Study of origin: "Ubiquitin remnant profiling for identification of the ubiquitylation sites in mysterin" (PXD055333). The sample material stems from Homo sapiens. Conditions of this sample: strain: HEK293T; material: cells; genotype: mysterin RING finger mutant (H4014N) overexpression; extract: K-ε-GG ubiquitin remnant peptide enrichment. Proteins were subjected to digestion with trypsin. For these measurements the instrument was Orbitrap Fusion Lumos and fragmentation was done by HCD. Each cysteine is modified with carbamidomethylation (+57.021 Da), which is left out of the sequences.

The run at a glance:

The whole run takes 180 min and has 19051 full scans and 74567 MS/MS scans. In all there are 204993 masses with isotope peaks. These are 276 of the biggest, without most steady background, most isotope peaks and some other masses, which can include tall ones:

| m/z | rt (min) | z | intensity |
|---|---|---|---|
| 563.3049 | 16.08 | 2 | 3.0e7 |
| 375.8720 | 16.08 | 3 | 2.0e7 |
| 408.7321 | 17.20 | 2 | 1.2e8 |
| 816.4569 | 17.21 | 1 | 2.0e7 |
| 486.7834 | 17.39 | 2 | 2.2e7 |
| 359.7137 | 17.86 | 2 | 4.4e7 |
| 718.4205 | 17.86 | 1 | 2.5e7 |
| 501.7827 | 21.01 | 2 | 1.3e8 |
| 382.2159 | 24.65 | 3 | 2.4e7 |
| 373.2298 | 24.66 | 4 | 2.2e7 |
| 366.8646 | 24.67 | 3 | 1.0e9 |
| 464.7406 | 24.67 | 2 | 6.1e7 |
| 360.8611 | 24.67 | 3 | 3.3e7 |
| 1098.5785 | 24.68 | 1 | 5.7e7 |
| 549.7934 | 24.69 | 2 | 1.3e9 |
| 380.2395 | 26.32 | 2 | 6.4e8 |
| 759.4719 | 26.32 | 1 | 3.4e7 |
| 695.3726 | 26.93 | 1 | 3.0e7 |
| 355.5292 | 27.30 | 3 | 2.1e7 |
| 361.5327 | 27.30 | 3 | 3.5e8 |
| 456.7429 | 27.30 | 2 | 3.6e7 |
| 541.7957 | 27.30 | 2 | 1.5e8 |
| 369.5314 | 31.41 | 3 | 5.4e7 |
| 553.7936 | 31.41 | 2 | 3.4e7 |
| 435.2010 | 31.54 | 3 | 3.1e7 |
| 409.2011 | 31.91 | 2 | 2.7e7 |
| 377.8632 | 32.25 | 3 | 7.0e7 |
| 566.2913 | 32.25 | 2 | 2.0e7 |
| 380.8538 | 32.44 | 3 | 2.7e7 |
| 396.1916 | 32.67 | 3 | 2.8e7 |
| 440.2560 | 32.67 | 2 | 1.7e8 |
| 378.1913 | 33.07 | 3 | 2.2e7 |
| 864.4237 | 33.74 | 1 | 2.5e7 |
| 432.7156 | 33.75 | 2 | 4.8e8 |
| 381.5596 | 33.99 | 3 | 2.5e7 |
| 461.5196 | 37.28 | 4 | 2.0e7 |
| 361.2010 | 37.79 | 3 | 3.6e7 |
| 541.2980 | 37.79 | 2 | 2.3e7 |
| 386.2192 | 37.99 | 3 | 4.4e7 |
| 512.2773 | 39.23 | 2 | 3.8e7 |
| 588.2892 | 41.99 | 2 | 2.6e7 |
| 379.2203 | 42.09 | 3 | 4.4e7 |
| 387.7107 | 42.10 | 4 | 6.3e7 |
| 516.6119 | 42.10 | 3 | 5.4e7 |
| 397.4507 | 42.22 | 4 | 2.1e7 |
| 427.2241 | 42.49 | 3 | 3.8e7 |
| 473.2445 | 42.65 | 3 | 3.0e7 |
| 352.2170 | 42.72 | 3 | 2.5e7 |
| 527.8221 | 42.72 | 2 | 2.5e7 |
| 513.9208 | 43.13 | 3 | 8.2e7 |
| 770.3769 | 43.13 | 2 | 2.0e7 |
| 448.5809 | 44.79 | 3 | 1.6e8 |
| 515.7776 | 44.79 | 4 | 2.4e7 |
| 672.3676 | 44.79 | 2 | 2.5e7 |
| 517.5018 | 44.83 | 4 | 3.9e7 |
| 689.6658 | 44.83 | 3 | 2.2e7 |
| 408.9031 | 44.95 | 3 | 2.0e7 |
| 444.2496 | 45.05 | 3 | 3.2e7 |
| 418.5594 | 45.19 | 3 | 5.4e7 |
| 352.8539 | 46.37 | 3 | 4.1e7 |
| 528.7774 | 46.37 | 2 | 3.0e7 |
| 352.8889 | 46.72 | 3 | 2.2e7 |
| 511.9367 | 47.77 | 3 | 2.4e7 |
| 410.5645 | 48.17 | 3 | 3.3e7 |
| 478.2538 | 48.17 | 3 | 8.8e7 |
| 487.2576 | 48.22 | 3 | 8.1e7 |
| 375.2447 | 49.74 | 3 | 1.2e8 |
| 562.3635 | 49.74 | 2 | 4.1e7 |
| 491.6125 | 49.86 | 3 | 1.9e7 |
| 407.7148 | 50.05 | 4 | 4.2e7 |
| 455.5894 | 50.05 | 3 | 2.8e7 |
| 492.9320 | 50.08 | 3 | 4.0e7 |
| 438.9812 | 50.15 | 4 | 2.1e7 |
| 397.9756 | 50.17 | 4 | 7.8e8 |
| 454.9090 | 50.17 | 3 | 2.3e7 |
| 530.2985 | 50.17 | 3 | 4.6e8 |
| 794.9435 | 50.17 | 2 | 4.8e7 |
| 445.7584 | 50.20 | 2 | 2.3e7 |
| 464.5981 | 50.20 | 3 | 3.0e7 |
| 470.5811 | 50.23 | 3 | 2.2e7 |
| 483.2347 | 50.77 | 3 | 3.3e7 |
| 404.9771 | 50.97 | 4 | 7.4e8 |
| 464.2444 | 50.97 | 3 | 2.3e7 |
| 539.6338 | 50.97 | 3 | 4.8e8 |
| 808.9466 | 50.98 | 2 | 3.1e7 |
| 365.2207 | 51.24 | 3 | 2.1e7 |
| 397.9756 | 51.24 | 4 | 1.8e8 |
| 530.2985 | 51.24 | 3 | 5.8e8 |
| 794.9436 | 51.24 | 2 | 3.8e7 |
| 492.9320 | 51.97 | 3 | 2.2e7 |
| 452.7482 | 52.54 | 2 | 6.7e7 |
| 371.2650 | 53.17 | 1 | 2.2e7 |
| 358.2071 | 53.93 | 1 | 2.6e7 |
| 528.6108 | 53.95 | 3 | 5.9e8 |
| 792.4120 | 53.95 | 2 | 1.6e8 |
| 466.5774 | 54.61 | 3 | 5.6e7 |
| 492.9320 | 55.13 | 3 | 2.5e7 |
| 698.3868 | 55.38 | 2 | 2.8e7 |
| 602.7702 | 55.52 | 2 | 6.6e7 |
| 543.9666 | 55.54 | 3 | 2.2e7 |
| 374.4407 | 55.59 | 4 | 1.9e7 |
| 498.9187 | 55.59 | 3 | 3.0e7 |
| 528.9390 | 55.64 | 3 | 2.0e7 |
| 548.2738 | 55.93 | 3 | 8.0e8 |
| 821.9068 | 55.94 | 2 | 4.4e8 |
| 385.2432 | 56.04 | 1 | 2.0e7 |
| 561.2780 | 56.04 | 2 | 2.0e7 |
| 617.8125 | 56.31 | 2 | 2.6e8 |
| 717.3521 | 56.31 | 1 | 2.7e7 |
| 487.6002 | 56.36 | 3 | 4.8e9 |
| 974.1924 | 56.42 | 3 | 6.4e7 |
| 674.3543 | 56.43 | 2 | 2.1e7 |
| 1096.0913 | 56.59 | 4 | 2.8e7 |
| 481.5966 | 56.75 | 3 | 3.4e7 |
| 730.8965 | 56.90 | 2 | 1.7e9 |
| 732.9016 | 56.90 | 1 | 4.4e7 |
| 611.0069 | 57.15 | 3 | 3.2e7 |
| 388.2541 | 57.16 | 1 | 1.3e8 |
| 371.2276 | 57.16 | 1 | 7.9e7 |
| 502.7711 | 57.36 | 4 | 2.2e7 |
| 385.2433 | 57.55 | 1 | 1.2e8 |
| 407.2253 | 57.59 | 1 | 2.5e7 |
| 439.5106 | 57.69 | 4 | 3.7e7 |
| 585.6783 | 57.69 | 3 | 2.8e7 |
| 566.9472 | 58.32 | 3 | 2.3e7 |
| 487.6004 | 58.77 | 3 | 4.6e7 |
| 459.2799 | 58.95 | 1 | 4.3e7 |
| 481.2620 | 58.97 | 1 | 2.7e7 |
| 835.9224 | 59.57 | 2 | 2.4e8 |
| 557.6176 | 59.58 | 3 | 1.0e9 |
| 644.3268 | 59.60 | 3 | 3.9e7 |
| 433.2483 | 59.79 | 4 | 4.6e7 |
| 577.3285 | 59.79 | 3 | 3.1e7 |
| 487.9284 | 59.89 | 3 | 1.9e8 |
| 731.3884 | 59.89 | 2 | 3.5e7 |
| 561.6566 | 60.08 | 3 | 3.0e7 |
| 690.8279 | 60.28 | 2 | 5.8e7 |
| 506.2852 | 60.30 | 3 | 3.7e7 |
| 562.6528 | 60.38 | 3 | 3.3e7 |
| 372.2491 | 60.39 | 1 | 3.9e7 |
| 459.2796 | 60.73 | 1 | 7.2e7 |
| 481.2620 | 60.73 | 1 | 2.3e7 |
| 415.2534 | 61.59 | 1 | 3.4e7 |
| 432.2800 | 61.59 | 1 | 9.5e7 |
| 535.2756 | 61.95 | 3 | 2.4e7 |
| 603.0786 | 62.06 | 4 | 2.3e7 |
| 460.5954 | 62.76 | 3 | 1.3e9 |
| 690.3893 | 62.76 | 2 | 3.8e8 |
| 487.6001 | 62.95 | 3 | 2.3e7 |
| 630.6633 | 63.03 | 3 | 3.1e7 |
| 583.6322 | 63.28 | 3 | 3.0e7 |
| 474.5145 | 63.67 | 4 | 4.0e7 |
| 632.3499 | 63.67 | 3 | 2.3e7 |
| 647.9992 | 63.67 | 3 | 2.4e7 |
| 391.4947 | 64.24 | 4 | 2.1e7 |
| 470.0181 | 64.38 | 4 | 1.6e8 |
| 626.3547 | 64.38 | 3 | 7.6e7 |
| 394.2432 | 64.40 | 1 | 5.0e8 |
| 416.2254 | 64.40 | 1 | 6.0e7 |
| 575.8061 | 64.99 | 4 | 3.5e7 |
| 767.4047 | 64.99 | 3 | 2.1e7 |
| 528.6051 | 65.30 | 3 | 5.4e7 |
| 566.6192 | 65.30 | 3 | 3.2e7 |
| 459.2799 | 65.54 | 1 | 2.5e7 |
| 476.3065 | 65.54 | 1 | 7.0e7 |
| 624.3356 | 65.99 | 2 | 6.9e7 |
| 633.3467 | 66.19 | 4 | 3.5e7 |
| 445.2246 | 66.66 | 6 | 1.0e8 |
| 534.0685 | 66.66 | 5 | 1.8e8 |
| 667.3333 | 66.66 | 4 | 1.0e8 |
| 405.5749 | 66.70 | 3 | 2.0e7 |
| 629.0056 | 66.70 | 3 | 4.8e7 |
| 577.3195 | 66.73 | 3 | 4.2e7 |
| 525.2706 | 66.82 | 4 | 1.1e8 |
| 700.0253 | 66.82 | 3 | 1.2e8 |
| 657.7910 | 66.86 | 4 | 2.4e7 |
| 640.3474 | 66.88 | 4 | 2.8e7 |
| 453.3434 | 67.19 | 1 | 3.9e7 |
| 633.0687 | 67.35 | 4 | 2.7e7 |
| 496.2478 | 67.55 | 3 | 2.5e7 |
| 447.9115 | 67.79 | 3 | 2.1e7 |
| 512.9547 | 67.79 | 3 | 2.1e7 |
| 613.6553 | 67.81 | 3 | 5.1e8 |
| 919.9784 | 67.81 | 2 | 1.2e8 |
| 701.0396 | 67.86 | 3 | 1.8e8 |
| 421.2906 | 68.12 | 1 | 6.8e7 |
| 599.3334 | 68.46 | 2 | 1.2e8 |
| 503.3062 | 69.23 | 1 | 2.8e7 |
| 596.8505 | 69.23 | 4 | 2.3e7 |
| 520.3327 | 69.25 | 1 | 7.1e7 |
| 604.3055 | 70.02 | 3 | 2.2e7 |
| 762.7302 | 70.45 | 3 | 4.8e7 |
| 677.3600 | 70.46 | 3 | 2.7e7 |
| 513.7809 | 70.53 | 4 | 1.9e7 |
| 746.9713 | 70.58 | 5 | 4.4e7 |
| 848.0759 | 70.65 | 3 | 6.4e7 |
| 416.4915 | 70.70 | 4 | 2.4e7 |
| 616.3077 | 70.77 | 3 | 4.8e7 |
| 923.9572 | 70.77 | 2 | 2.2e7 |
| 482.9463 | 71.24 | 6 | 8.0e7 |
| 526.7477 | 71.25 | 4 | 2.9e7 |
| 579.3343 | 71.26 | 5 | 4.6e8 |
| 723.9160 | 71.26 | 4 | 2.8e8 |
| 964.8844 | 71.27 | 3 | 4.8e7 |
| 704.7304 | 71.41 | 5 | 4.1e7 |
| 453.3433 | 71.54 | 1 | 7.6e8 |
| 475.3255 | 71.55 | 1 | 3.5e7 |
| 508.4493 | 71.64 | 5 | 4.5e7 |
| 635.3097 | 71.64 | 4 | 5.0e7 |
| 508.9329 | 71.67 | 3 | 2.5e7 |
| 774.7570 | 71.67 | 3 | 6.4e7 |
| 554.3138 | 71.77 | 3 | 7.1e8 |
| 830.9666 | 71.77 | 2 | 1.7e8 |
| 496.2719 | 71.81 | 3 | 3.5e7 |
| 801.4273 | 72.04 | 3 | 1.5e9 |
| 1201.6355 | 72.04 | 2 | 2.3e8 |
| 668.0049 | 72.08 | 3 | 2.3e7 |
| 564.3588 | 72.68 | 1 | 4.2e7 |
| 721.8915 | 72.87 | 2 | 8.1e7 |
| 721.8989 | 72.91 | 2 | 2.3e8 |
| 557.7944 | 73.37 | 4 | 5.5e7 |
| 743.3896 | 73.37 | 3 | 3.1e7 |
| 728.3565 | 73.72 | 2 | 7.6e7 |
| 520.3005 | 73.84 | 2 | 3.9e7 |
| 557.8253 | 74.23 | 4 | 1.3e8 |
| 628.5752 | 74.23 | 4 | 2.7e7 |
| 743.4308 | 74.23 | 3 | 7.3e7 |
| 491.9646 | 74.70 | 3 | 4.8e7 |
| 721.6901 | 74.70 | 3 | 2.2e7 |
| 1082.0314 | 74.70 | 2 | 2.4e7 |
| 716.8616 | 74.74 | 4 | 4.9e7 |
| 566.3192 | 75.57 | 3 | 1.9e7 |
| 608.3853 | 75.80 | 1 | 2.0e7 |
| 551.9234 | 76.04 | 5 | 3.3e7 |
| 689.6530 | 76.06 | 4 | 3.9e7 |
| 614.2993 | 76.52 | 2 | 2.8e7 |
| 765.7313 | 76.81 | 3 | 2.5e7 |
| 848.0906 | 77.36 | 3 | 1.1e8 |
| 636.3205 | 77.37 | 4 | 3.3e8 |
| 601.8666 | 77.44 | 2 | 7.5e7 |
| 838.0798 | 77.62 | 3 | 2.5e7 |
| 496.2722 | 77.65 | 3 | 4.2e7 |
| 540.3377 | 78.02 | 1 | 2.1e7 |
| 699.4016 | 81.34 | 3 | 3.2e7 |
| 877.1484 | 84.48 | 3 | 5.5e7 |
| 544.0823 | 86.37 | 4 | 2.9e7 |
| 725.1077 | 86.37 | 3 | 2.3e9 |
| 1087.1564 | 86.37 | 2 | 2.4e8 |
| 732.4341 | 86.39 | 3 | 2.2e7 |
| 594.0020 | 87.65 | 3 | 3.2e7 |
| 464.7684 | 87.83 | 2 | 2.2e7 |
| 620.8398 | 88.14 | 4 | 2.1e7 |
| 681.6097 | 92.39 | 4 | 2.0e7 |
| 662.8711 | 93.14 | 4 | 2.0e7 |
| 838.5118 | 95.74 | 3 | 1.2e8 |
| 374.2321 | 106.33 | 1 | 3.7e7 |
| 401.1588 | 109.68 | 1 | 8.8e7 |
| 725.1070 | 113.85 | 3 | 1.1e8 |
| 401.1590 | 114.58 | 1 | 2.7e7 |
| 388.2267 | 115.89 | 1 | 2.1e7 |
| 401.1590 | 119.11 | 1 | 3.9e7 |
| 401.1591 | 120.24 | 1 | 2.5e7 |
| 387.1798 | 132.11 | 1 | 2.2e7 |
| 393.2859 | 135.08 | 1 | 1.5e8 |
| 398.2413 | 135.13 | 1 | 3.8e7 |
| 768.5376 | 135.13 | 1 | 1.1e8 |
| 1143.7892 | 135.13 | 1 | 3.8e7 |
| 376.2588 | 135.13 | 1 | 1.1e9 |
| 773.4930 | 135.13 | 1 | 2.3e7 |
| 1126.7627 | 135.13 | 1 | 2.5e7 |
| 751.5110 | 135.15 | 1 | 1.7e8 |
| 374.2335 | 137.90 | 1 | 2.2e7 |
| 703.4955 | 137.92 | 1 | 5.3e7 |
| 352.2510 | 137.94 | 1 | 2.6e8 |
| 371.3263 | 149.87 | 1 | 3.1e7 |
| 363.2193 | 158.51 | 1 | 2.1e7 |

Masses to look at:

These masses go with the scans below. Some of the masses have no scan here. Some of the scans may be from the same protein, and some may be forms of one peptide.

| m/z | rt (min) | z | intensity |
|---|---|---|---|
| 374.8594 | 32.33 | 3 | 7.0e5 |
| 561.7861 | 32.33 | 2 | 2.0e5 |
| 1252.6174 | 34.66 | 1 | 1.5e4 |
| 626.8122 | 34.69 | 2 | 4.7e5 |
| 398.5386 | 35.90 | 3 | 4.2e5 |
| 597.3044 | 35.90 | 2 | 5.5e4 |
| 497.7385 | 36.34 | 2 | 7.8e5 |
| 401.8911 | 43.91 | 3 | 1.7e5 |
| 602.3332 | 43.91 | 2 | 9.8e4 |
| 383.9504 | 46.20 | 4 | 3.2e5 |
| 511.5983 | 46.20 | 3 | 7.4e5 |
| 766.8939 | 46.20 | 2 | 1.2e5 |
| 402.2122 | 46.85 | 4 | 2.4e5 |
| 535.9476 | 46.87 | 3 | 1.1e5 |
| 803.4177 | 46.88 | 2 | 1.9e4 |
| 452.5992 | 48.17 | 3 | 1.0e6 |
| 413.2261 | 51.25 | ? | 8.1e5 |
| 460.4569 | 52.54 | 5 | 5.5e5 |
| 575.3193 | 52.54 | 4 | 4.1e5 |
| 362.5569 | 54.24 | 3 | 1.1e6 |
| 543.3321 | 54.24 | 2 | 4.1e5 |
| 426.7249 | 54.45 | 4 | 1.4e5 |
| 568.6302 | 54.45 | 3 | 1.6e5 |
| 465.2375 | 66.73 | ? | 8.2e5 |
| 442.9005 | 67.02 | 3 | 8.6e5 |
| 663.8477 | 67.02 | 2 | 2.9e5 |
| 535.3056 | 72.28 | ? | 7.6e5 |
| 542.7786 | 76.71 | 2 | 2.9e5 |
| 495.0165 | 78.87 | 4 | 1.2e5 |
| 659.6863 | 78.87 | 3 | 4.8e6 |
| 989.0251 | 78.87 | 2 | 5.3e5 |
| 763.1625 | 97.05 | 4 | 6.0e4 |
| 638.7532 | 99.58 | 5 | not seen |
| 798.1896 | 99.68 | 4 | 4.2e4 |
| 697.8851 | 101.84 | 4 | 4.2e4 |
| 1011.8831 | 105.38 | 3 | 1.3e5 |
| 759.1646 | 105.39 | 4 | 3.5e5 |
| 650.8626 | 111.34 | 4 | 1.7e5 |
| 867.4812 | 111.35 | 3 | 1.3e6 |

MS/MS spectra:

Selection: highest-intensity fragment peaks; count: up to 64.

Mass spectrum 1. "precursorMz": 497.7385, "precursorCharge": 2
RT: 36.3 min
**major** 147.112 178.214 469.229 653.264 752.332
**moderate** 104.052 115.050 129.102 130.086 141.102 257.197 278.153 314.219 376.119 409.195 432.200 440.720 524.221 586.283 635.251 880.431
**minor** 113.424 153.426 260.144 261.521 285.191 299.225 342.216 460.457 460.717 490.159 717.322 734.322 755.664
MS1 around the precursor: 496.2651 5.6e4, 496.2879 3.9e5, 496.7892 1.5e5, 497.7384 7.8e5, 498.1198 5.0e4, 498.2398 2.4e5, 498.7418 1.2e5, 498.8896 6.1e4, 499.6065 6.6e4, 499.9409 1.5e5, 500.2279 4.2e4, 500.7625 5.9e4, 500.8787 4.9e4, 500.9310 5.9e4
Sequences that fit: {"K(+114.04)VEDMMK": "near certain, 99%"}
Protein: Elongation factor 2 (EEF2, P13639)
Annotated peaks: {"y1": 147.112, "y2": 278.153, "y3": 409.195, "y4": 524.221, "y5": 653.264, "y6": 752.332, "b2": 342.216, "b4": 586.283, "b5": 717.322, "y1-H2O": 129.102, "y1-NH3": 130.086, "y2-H2O": 260.144, "y5-H2O": 635.251, "y6-H2O": 734.322, "a2": 314.219, "int EDM": 376.119, "M immonium": 104.052}

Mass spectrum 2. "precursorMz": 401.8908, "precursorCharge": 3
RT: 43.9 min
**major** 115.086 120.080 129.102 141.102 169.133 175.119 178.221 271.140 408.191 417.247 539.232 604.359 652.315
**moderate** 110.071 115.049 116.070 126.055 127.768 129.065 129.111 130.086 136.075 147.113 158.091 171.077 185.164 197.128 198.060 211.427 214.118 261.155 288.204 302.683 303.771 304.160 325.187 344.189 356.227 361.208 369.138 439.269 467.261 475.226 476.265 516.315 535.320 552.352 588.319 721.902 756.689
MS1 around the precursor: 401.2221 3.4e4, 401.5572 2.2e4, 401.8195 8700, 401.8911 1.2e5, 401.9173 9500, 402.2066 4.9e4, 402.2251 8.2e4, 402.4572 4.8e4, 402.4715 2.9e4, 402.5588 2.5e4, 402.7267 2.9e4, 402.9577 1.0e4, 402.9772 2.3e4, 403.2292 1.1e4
Sequences that fit: {"IK(+114.04)PVLMM(+15.99)NK": "very likely, 95%"}
Protein: Elongation factor 2 (EEF2, P13639)
Annotated peaks: {"y1": 147.113, "y2": 261.155, "y3": 408.191, "y4": 539.232, "y5": 652.315, "b2": 356.227, "b4": 552.352, "y1-H2O": 129.102, "y1-NH3": 130.086, "y5-CH4SO": 588.319, "b4-NH3": 535.320}

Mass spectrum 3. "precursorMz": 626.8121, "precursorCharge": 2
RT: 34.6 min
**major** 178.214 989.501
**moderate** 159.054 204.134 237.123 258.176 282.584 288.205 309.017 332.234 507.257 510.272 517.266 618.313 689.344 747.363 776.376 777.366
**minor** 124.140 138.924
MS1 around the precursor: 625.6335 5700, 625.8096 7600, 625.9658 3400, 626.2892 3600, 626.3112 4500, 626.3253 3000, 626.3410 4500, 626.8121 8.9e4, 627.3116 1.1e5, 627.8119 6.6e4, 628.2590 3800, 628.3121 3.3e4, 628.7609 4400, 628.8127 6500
Sequences that fit: {"FSK(+114.04)SATSPEGK": "near certain, 99%"}
Protein: Elongation factor 2 (EEF2, P13639)
Annotated peaks: {"y2": 204.134, "y6": 618.313, "y7": 689.344, "y8": 776.376}

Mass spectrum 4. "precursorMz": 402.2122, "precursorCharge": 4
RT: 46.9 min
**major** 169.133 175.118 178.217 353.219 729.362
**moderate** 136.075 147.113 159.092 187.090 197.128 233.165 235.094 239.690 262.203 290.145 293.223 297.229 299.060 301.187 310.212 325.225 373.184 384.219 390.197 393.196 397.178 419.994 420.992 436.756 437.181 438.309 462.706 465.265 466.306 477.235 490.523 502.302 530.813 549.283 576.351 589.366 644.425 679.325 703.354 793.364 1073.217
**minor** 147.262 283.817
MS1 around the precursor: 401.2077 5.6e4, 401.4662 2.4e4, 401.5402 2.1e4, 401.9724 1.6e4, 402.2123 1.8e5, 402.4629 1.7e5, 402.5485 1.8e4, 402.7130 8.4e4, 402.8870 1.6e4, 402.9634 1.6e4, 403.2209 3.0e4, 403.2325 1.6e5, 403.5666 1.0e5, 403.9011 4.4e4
Sequences that fit: {"IKPVLMMNK(+114.04)M(+15.99)DR": "near certain, 99%"}
Protein: Elongation factor 2 (EEF2, P13639)
Annotated peaks: {"y1": 175.118, "y2": 290.145, "y3": 437.181, "y4": 679.325, "y5": 793.364, "y5(2+)": 397.178, "y6(2+)": 462.706, "b4": 438.309, "y3-CH4SO": 373.184, "y5-CH4SO": 729.362}

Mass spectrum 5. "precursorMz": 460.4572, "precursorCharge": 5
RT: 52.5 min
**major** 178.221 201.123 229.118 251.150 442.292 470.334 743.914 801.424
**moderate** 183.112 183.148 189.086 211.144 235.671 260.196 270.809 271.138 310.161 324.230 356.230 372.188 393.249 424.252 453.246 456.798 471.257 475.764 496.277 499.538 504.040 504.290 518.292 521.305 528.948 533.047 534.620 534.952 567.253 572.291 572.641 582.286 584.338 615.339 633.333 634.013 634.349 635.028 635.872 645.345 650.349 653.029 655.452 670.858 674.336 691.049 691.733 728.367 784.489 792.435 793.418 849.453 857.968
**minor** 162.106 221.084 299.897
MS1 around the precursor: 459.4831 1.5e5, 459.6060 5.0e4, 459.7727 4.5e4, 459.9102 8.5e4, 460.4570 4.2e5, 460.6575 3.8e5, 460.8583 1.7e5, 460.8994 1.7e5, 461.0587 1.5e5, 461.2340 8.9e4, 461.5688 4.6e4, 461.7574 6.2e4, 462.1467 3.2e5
Sequences that fit: {"LDIK(+114.04)LDSEDKDKEGKPLLK": "near certain, 99%"}
Protein: Elongation factor 2 (EEF2, P13639)
Annotated peaks: {"y2": 260.196, "y4": 470.334, "y4(2+)": 235.671, "y6": 655.452, "y7": 784.489, "y8(2+)": 456.798, "y11(2+)": 635.872, "y11(3+)": 424.252, "y13(2+)": 743.914, "y13(3+)": 496.277, "y14(2+)": 801.424, "y14(3+)": 534.620, "y15(2+)": 857.968, "y16(3+)": 653.029, "b2": 229.118, "b4": 584.338, "y15-NH3(2+)": 849.453, "a2": 201.123, "int PL-CO": 183.148, "int PL": 211.144, "int PLL": 324.230, "int IK(+114.04)": 356.230, "int DIK(+114.04)": 471.257, "y14(3+)+i": 534.952}

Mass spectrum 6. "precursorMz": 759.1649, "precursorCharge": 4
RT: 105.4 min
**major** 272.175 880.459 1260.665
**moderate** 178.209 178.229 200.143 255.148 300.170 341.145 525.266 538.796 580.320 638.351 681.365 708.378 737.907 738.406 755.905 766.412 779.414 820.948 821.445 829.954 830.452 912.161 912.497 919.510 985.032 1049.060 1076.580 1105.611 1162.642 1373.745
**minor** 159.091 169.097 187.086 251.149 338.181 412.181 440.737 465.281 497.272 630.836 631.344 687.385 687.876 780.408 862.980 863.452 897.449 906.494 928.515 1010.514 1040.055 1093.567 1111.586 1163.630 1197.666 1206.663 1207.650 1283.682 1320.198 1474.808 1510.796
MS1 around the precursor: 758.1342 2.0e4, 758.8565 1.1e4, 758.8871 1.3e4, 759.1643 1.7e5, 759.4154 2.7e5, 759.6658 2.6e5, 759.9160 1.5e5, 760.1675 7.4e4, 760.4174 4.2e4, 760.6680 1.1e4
Sequences that fit: {"WLPAGDALLQMITIHLPSPVTAQK(+114.04)YR": "near certain, 99%"}
Protein: Elongation factor 2 (EEF2, P13639)
Annotated peaks: {"y2": 338.181, "y3": 580.320, "y4": 708.378, "y5": 779.414, "y6": 880.459, "y6(2+)": 440.737, "y8": 1076.580, "y8(2+)": 538.796, "y9": 1163.630, "y10": 1260.665, "y10(2+)": 630.836, "y11": 1373.745, "y11(2+)": 687.385, "y12": 1510.796, "y12(2+)": 755.905, "y14(2+)": 862.980, "y15(2+)": 919.510, "y16(2+)": 985.032, "y17(2+)": 1049.060, "y18(2+)": 1105.611, "y20(2+)": 1197.666, "y22(2+)": 1283.682, "y24(3+)": 912.161, "b2": 300.170, "y17-H2O(2+)": 1040.055, "a2": 272.175, "int PA": 169.097, "int IH": 251.149, "int PAGD": 341.145, "int PAGDA": 412.181, "int ITIH": 465.281, "int PVTAQ": 497.272, "int PAGDAL": 525.266, "W immonium": 159.091, "y24(3+)+i": 912.497}

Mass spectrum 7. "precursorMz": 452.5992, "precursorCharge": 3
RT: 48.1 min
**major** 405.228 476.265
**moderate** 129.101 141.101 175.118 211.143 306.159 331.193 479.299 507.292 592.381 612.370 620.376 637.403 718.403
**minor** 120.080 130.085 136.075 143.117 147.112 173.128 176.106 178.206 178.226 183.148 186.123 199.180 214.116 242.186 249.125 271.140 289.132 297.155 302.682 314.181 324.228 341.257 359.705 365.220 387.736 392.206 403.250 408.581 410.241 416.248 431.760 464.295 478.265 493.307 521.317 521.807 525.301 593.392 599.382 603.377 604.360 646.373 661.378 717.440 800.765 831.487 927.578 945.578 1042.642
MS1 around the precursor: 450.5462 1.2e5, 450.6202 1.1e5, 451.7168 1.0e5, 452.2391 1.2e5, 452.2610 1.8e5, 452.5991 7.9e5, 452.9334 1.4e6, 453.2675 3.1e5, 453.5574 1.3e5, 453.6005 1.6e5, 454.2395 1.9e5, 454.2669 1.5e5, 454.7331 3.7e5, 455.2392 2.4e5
Sequences that fit: {"EGKPLLK(+114.04)AVMR": "near certain, 99%"}
Protein: Elongation factor 2 (EEF2, P13639)
Annotated peaks: {"y1": 175.118, "y2": 306.159, "y3": 405.228, "y4": 476.265, "y5": 718.403, "y5(2+)": 359.705, "y6": 831.487, "y6(2+)": 416.248, "y8(2+)": 521.317, "b5": 525.301, "y2-NH3": 289.132, "b3-H2O": 297.155, "b5-H2O": 507.292, "b6-H2O": 620.376, "b7-H2O(2+)": 431.760, "int PL-CO": 183.148, "int GK": 186.123, "int PL": 211.143, "int K(+114.04)A": 314.181, "int PLL": 324.228, "int PLLK(+114.04)A": 637.403}

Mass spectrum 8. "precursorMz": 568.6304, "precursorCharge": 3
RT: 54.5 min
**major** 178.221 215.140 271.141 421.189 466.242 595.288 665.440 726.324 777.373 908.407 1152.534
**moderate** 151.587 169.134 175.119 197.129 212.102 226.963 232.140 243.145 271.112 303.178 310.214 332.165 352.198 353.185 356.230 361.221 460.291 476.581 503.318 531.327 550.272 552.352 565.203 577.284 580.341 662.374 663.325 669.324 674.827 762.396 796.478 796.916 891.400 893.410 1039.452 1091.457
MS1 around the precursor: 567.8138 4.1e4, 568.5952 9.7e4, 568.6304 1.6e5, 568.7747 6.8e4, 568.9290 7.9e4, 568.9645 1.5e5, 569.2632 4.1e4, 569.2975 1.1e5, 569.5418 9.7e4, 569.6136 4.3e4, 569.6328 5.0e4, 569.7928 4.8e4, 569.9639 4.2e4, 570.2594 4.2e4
Relative to scan 2, this peptide measures about 500.22 Da heavier. The peaks in common include scan 2's b2 and b4. Shifted by that mass: scan 2's y3 to 908.407 (y6 here), y4 to 1039.452 (y7 here), y5 to 1152.534 (y8 here).
Sequences that fit: {"IK(+114.04)PVLMMNK(+114.04)MDR": "very likely, 85%", "something unlisted": "long shot, 15%"}
Protein: Elongation factor 2 (EEF2, P13639)
Annotated peaks: {"y1": 175.119, "y3": 421.189, "y4": 663.325, "y4(2+)": 332.165, "y5": 777.373, "y6": 908.407, "y7": 1039.452, "y8": 1152.534, "y10(2+)": 674.827, "b2": 356.230, "b4": 552.352, "b5": 665.440, "b6": 796.478, "int PVL": 310.214}

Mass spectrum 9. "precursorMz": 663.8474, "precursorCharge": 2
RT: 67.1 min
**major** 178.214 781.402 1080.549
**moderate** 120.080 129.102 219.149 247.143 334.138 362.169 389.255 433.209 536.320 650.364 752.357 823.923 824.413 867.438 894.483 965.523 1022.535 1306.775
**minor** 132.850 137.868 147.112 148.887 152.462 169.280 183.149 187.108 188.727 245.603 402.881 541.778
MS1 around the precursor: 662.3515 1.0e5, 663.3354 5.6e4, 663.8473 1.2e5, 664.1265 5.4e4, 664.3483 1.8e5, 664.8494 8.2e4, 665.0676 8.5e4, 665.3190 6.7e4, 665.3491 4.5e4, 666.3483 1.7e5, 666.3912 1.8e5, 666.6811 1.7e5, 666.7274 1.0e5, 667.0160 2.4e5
Sequences that fit: {"VFDAIMNFK(+114.04)K": "near certain, 99%"}
Protein: Elongation factor 2 (EEF2, P13639)
Annotated peaks: {"y1": 147.112, "y2": 389.255, "y3": 536.320, "y4": 650.364, "y5": 781.402, "y6": 894.483, "y7": 965.523, "y8": 1080.549, "b2": 247.143, "b3": 362.169, "b4": 433.209, "y1-H2O": 129.102, "a2": 219.149, "int FDA": 334.138, "F immonium": 120.080}

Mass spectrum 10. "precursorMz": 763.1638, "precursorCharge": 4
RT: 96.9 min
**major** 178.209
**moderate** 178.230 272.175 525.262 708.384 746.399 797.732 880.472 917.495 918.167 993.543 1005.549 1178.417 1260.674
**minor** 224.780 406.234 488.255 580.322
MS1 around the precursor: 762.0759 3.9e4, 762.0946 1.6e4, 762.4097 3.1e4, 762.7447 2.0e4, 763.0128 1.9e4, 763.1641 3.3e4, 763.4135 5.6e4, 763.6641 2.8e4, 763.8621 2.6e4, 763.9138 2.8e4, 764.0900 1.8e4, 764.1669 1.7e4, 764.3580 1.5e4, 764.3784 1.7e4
Against scan 6, this peptide measures about 16.00 Da heavier. Shared peaks include that scan's y3, y4, y6 and y10. Shifted by that mass, divided by the ion's charge: that scan's y24(3+) to 917.495.
Sequences that fit: {"WLPAGDALLQM(+15.99)ITIHLPSPVTAQK(+114.04)YR": "toss-up, 60%", "something unlisted": "toss-up, 40%"}
Protein: Elongation factor 2 (EEF2, P13639), if the peptide is right
Annotated peaks: {"y3": 580.322, "y4": 708.384, "y6": 880.472, "y10": 1260.674, "y24(3+)": 917.495, "a2": 272.175}

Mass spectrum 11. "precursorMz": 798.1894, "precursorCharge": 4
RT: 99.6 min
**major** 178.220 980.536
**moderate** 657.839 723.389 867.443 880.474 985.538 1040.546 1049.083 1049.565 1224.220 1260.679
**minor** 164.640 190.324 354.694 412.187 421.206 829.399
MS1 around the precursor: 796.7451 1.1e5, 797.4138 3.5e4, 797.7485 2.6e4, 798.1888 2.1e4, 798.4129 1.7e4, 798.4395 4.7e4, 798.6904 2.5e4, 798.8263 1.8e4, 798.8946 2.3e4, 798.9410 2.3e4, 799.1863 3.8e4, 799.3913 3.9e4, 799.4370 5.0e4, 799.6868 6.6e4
Against scan 6, this peptide measures about 156.10 Da heavier. The peaks in common include that scan's y6, y10 and y17(2+).
Sequences that fit: {"RWLPAGDALLQMITIHLPSPVTAQK(+114.04)YR": "toss-up, 60%", "something unlisted": "toss-up, 40%"}
Protein: Elongation factor 2 (EEF2, P13639), if the peptide is right
Annotated peaks: {"y4(2+)": 354.694, "y6": 880.474, "y10": 1260.679, "y17(2+)": 1049.083, "b8": 867.443, "b9": 980.536, "y17-NH3(2+)": 1040.546, "int PAGDA": 412.187}

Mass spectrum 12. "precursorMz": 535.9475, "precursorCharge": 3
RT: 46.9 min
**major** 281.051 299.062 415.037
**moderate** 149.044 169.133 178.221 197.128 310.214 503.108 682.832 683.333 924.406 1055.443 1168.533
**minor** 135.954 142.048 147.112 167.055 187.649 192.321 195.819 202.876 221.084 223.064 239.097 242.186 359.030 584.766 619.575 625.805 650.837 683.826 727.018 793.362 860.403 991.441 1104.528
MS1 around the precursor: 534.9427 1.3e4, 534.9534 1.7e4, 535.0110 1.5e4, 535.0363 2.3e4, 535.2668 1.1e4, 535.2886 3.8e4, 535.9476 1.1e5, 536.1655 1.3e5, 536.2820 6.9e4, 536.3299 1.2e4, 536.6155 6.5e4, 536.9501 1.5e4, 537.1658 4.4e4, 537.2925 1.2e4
Sequences that fit: {"IKPVLMMNK(+114.04)M(+15.99)DR": "very likely, 90%"}
Protein: Elongation factor 2 (EEF2, P13639)
Annotated peaks: {"y5": 793.362, "y6": 924.406, "y7": 1055.443, "y8": 1168.533, "y8(2+)": 584.766, "y10(2+)": 682.832, "b2": 242.186, "y6-CH4SO": 860.403, "y7-CH4SO": 991.441, "y8-CH4SO": 1104.528, "y10(2+)+i": 683.333}

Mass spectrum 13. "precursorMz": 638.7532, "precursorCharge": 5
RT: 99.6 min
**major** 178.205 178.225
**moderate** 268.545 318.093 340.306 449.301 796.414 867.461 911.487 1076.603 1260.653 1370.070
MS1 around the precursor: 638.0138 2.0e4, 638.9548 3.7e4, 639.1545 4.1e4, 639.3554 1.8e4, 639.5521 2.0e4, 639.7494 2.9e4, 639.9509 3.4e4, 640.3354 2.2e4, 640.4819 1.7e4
Sequences that fit: {"RWLPAGDALLQMITIHLPSPVTAQK(+114.04)YR": "toss-up, 60%", "something unlisted": "toss-up, 40%"}
Protein: Elongation factor 2 (EEF2, P13639), if the peptide is right
Annotated peaks: {"y8": 1076.603, "y10": 1260.653, "b7": 796.414, "b8": 867.461}

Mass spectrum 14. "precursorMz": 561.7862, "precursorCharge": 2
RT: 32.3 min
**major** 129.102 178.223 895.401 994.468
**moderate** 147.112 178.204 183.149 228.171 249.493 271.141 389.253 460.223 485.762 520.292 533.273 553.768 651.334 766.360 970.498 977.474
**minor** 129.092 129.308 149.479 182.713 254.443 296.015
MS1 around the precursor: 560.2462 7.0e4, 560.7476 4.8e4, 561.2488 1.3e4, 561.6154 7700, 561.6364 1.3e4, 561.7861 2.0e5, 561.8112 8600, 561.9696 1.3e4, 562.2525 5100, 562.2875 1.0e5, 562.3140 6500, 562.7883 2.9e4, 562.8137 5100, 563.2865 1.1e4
Sequences that fit: {"KVEDMMK(+114.04)K": "near certain, 98%"}
Protein: Elongation factor 2 (EEF2, P13639)
Annotated peaks: {"y1": 147.112, "y2": 389.253, "y3": 520.292, "y4": 651.334, "y5": 766.360, "y6": 895.401, "y7": 994.468, "b2": 228.171, "y1-H2O": 129.102}

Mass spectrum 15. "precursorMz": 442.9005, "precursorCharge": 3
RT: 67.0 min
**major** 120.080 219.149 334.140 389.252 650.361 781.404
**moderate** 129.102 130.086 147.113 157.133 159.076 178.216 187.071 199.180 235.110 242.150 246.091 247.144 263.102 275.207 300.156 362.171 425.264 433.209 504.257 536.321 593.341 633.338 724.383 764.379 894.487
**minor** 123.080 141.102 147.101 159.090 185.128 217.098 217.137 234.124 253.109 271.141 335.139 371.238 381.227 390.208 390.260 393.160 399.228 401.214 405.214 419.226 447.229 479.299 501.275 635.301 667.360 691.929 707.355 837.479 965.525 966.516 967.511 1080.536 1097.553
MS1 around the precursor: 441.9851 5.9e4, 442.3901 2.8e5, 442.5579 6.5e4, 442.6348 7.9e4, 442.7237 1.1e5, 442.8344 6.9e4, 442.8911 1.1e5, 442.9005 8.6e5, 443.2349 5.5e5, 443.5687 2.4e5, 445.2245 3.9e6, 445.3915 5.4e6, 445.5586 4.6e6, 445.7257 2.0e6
Same neutral mass as scan 9, in a different charge state and at about the same time. Recurring here: that scan's b4, y1, y2, y3, y4, y5, y6 and y7.
Sequences that fit: {"VFDAIMNFK(+114.04)K": "near certain, 99%"}
Protein: Elongation factor 2 (EEF2, P13639)
Annotated peaks: {"y1": 147.113, "y2": 389.252, "y3": 536.321, "y4": 650.361, "y5": 781.404, "y6": 894.487, "y7": 965.525, "b2": 247.144, "b3": 362.171, "b4": 433.209, "y1-H2O": 129.102, "y1-NH3": 130.086, "y2-H2O": 371.238, "y4-NH3": 633.338, "y5-NH3": 764.379, "a2": 219.149, "a4": 405.214, "int AI-CO": 157.133, "int DA-CO": 159.076, "int AI": 185.128, "int DA": 187.071, "int FD-CO": 235.110, "int MN": 246.091, "int FD": 263.102, "int DAI": 300.156, "int FDA": 334.140, "int MNF": 393.160, "int NFK(+114.04)": 504.257, "int MNFK(+114.04)": 635.301, "F immonium": 120.080}

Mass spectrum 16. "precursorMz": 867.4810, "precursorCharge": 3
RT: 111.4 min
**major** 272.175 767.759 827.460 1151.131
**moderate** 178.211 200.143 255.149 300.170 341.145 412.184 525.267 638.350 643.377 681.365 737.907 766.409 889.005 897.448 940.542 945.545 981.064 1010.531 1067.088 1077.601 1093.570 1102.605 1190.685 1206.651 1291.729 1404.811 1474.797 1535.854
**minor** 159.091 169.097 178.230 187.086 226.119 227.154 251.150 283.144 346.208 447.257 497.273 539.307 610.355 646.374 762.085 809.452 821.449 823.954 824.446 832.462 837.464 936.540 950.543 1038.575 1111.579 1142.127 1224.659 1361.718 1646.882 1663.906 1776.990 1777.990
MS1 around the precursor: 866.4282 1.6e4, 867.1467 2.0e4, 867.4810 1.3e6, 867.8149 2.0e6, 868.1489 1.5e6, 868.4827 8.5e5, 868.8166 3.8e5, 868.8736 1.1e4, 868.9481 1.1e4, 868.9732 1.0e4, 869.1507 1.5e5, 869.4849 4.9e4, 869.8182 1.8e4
Against scan 6, the neutral mass is about 433.21 Da lighter. Recurring here: that scan's b2. Moved by the same mass: scan 6's y5 to 346.208 (y3 here), y6 to 447.257 (y4 here), y8 to 643.377 (y6 here), y10 to 827.460 (y8 here), y11 to 940.542 (y9 here).
Sequences that fit: {"WLPAGDALLQMITIHLPSPVTAQK": "near certain, 99%"}
Protein: Elongation factor 2 (EEF2, P13639)
Annotated peaks: {"y3": 346.208, "y4": 447.257, "y6": 643.377, "y8": 827.460, "y9": 940.542, "y10": 1077.601, "y10(2+)": 539.307, "y11": 1190.685, "y12": 1291.729, "y12(2+)": 646.374, "y13": 1404.811, "y14": 1535.854, "y15": 1663.906, "y15(2+)": 832.462, "y16": 1776.990, "y16(2+)": 889.005, "y17(2+)": 945.545, "y18(2+)": 981.064, "y19(2+)": 1038.575, "y20(2+)": 1067.088, "y21(2+)": 1102.605, "y22(2+)": 1151.131, "y22(3+)": 767.759, "b2": 300.170, "y8-H2O": 809.452, "y15-NH3": 1646.882, "y15-NH3(2+)": 823.954, "y17-H2O(2+)": 936.540, "y22-H2O(2+)": 1142.127, "a2": 272.175, "int PA": 169.097, "int PAG": 226.119, "int IH": 251.150, "int PAGD": 341.145, "int PAGDA": 412.184, "int PVTAQ": 497.273, "int PAGDAL": 525.267, "W immonium": 159.091, "y16+i": 1777.990}

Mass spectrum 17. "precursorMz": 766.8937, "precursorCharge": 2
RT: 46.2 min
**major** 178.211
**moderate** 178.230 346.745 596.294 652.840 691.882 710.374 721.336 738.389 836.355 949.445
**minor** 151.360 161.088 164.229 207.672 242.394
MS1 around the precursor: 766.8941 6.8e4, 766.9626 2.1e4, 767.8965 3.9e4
Sequences that fit: {"LDIK(+114.04)LDSEDKDK": "very likely, 90%"}
Protein: Elongation factor 2 (EEF2, P13639)
Annotated peaks: {"y6": 721.336, "y7": 836.355, "y8": 949.445, "y9(2+)": 596.294, "y10(2+)": 652.840}

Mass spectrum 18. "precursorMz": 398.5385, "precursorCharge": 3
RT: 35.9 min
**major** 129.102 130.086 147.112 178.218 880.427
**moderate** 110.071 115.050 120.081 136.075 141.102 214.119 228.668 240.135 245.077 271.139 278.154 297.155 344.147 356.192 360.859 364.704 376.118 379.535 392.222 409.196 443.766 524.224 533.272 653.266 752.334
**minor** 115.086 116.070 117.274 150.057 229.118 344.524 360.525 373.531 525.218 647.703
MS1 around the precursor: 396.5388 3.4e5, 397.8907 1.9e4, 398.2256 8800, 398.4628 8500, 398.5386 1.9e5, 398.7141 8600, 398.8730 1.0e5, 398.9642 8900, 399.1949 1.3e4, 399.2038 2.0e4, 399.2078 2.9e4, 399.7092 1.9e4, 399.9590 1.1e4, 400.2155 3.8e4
Compared with scan 1, this peptide measures about 199.13 Da heavier. The peaks in common include that scan's y1, y2, y3, y4, y5 and y6.
Sequences that fit: {"AK(+114.04)KVEDMMK": "very likely, 95%"}
Protein: Elongation factor 2 (EEF2, P13639)
Annotated peaks: {"y1": 147.112, "y2": 278.154, "y3": 409.196, "y4": 524.224, "y5": 653.266, "y6": 752.334, "y7": 880.427, "y1-H2O": 129.102, "y1-NH3": 130.086, "b2-NH3": 297.155, "int VED": 344.147, "int EDM": 376.118}

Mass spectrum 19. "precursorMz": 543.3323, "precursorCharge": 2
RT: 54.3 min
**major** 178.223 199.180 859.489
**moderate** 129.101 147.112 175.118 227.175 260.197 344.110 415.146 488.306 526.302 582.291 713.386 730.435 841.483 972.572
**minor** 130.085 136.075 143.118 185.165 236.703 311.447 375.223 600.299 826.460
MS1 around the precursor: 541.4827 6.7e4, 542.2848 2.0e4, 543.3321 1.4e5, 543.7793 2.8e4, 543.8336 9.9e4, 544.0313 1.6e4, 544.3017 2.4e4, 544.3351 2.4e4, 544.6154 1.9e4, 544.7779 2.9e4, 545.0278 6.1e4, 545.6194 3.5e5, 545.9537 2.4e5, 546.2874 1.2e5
Sequences that fit: {"LIEK(+114.04)LDIK": "near certain, 99%"}
Protein: Elongation factor 2 (EEF2, P13639)
Annotated peaks: {"y1": 147.112, "y2": 260.197, "y3": 375.223, "y4": 488.306, "y5": 730.435, "y6": 859.489, "y7": 972.572, "b2": 227.175, "b6": 826.460, "y1-H2O": 129.101, "y1-NH3": 130.085, "y6-H2O": 841.483, "a2": 199.180, "int EK(+114.04)LD": 600.299}

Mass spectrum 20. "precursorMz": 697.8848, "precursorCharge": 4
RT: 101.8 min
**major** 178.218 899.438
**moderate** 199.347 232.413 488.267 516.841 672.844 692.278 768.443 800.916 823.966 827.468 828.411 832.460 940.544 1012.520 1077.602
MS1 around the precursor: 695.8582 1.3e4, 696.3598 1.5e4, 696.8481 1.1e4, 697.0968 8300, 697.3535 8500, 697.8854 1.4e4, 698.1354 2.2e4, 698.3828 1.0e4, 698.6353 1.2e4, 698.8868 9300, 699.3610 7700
Sequences that fit: {"RW(+31.99)LPAGDALLQMITIHLPSPVTAQK": "toss-up, 40%", "something unlisted": "toss-up, 60%"}
Protein: Elongation factor 2 (EEF2, P13639), if the peptide is right
Annotated peaks: {"y8": 827.468, "y9": 940.544, "y10": 1077.602, "y14(2+)": 768.443, "y15(2+)": 832.460, "b3": 488.267, "b7": 828.411, "b8": 899.438, "b9": 1012.520, "y15-NH3(2+)": 823.966}

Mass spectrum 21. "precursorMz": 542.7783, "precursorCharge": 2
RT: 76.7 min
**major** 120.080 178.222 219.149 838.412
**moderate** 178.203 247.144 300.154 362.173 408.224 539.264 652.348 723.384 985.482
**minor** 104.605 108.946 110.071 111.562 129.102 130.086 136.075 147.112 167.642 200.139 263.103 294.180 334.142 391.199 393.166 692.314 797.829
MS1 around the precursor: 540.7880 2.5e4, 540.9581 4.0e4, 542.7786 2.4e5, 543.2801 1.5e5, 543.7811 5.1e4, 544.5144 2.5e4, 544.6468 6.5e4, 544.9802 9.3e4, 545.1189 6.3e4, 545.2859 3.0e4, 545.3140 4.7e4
Against scan 15, the neutral mass is about 242.14 Da lighter. Recurring here: that scan's b2, b3 and y1. Shifted by that mass: scan 15's y3 to 294.180 (y2 here), y4 to 408.224 (y3 here), y5 to 539.264 (y4 here), y6 to 652.348 (y5 here), y7 to 723.384 (y6 here).
Sequences that fit: {"VFDAIMNFK": "near certain, 99%"}
Protein: Elongation factor 2 (EEF2, P13639)
Annotated peaks: {"y1": 147.112, "y2": 294.180, "y3": 408.224, "y4": 539.264, "y5": 652.348, "y6": 723.384, "y7": 838.412, "y8": 985.482, "b2": 247.144, "b3": 362.173, "y1-H2O": 129.102, "y1-NH3": 130.086, "y3-NH3": 391.199, "a2": 219.149, "int FD": 263.103, "int DAI": 300.154, "int FDA": 334.142, "F immonium": 120.080}

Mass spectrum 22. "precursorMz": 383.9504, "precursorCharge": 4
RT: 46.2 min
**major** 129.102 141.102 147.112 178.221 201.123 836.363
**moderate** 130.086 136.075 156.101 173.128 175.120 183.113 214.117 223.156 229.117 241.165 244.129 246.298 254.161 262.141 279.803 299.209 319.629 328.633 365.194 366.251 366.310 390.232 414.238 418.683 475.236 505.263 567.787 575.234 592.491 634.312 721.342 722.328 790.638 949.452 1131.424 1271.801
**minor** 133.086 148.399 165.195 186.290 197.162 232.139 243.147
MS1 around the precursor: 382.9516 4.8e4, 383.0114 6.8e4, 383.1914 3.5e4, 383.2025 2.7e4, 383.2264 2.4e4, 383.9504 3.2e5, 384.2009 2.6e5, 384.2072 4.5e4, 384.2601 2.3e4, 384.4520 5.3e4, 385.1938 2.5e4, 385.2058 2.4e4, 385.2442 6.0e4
Same neutral mass as scan 17, at another charge and at about the same time. The peaks in common include that scan's y6, y7 and y8.
Sequences that fit: {"LDIK(+114.04)LDSEDKDK": "near certain, 99%"}
Protein: Elongation factor 2 (EEF2, P13639)
Annotated peaks: {"y1": 147.112, "y2": 262.141, "y3": 390.232, "y4": 505.263, "y5": 634.312, "y6": 721.342, "y7": 836.363, "y7(2+)": 418.683, "y8": 949.452, "y8(2+)": 475.236, "b2": 229.117, "y1-H2O": 129.102, "y1-NH3": 130.086, "y2-H2O": 244.129, "a2": 201.123}

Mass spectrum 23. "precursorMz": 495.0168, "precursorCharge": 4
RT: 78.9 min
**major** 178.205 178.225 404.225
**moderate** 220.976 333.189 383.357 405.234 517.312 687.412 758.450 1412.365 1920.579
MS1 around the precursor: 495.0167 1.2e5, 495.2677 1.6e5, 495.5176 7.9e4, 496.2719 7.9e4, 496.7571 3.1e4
Sequences that fit: {"STLTDSLVCK(+114.04)AGIIASAR": "very likely, 90%"}
Protein: Elongation factor 2 (EEF2, P13639)
Annotated peaks: {"y3": 333.189, "y4": 404.225, "y5": 517.312, "y7": 687.412, "y8": 758.450}

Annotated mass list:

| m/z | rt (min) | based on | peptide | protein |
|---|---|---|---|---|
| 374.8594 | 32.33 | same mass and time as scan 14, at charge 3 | KVEDMMK(+114.04)K | EEF2 |
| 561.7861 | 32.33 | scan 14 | KVEDMMK(+114.04)K | EEF2 |
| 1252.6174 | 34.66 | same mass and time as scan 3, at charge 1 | FSK(+114.04)SATSPEGK | EEF2 |
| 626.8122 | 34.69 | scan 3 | FSK(+114.04)SATSPEGK | EEF2 |
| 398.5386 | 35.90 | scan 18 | AK(+114.04)KVEDMMK | EEF2 |
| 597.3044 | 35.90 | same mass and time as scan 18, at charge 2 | AK(+114.04)KVEDMMK | EEF2 |
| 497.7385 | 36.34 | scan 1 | K(+114.04)VEDMMK | EEF2 |
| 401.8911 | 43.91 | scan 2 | IK(+114.04)PVLMM(+15.99)NK | EEF2 |
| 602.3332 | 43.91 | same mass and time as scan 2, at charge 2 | IK(+114.04)PVLMM(+15.99)NK | EEF2 |
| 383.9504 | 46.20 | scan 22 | LDIK(+114.04)LDSEDKDK | EEF2 |
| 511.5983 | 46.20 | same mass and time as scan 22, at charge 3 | LDIK(+114.04)LDSEDKDK | EEF2 |
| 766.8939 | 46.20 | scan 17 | LDIK(+114.04)LDSEDKDK | EEF2 |
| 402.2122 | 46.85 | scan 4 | IKPVLMMNK(+114.04)M(+15.99)DR | EEF2 |
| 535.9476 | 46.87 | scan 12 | IKPVLMMNK(+114.04)M(+15.99)DR | EEF2 |
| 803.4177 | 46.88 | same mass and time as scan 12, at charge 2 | IKPVLMMNK(+114.04)M(+15.99)DR | EEF2 |
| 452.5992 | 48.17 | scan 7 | EGKPLLK(+114.04)AVMR | EEF2 |
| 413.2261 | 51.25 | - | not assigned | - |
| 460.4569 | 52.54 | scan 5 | LDIK(+114.04)LDSEDKDKEGKPLLK | EEF2 |
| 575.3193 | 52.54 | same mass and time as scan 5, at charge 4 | LDIK(+114.04)LDSEDKDKEGKPLLK | EEF2 |
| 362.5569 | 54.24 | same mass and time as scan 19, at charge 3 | LIEK(+114.04)LDIK | EEF2 |
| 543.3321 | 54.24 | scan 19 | LIEK(+114.04)LDIK | EEF2 |
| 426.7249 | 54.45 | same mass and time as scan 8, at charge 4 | IK(+114.04)PVLMMNK(+114.04)MDR | EEF2 |
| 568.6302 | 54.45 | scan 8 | IK(+114.04)PVLMMNK(+114.04)MDR | EEF2 |
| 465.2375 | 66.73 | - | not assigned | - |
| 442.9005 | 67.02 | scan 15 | VFDAIMNFK(+114.04)K | EEF2 |
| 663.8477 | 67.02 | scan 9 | VFDAIMNFK(+114.04)K | EEF2 |
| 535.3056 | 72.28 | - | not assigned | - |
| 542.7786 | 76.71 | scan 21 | VFDAIMNFK | EEF2 |
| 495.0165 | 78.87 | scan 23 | STLTDSLVCK(+114.04)AGIIASAR | EEF2 |
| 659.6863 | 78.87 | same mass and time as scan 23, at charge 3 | STLTDSLVCK(+114.04)AGIIASAR | EEF2 |
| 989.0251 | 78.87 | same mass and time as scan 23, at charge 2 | STLTDSLVCK(+114.04)AGIIASAR | EEF2 |
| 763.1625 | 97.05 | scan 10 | WLPAGDALLQM(+15.99)ITIHLPSPVTAQK(+114.04)YR (uncertain) | EEF2, if the peptide is right |
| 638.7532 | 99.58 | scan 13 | RWLPAGDALLQMITIHLPSPVTAQK(+114.04)YR (uncertain) | EEF2, if the peptide is right |
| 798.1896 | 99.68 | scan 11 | RWLPAGDALLQMITIHLPSPVTAQK(+114.04)YR (uncertain) | EEF2, if the peptide is right |
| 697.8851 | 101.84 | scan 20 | RW(+31.99)LPAGDALLQMITIHLPSPVTAQK (only a guess) | EEF2, if the peptide is right |
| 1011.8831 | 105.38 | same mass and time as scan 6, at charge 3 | WLPAGDALLQMITIHLPSPVTAQK(+114.04)YR | EEF2 |
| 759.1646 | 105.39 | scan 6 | WLPAGDALLQMITIHLPSPVTAQK(+114.04)YR | EEF2 |
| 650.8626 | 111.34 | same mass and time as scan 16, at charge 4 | WLPAGDALLQMITIHLPSPVTAQK | EEF2 |
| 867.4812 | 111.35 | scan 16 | WLPAGDALLQMITIHLPSPVTAQK | EEF2 |

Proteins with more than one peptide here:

- Scans 1, 2, 3, 4, 5, 6, 7, 8, 9, 12, 14, 15, 16, 17, 18, 19, 21, 22 and 23: 15 peptides of Elongation factor 2 (EEF2, P13639). These scans cover residues 33-50, 151-162, 250-259, 273-283, 300-309, 315-341 and 343-368 of its 858 residues. Scans 10, 11, 13 and 20 may belong here too.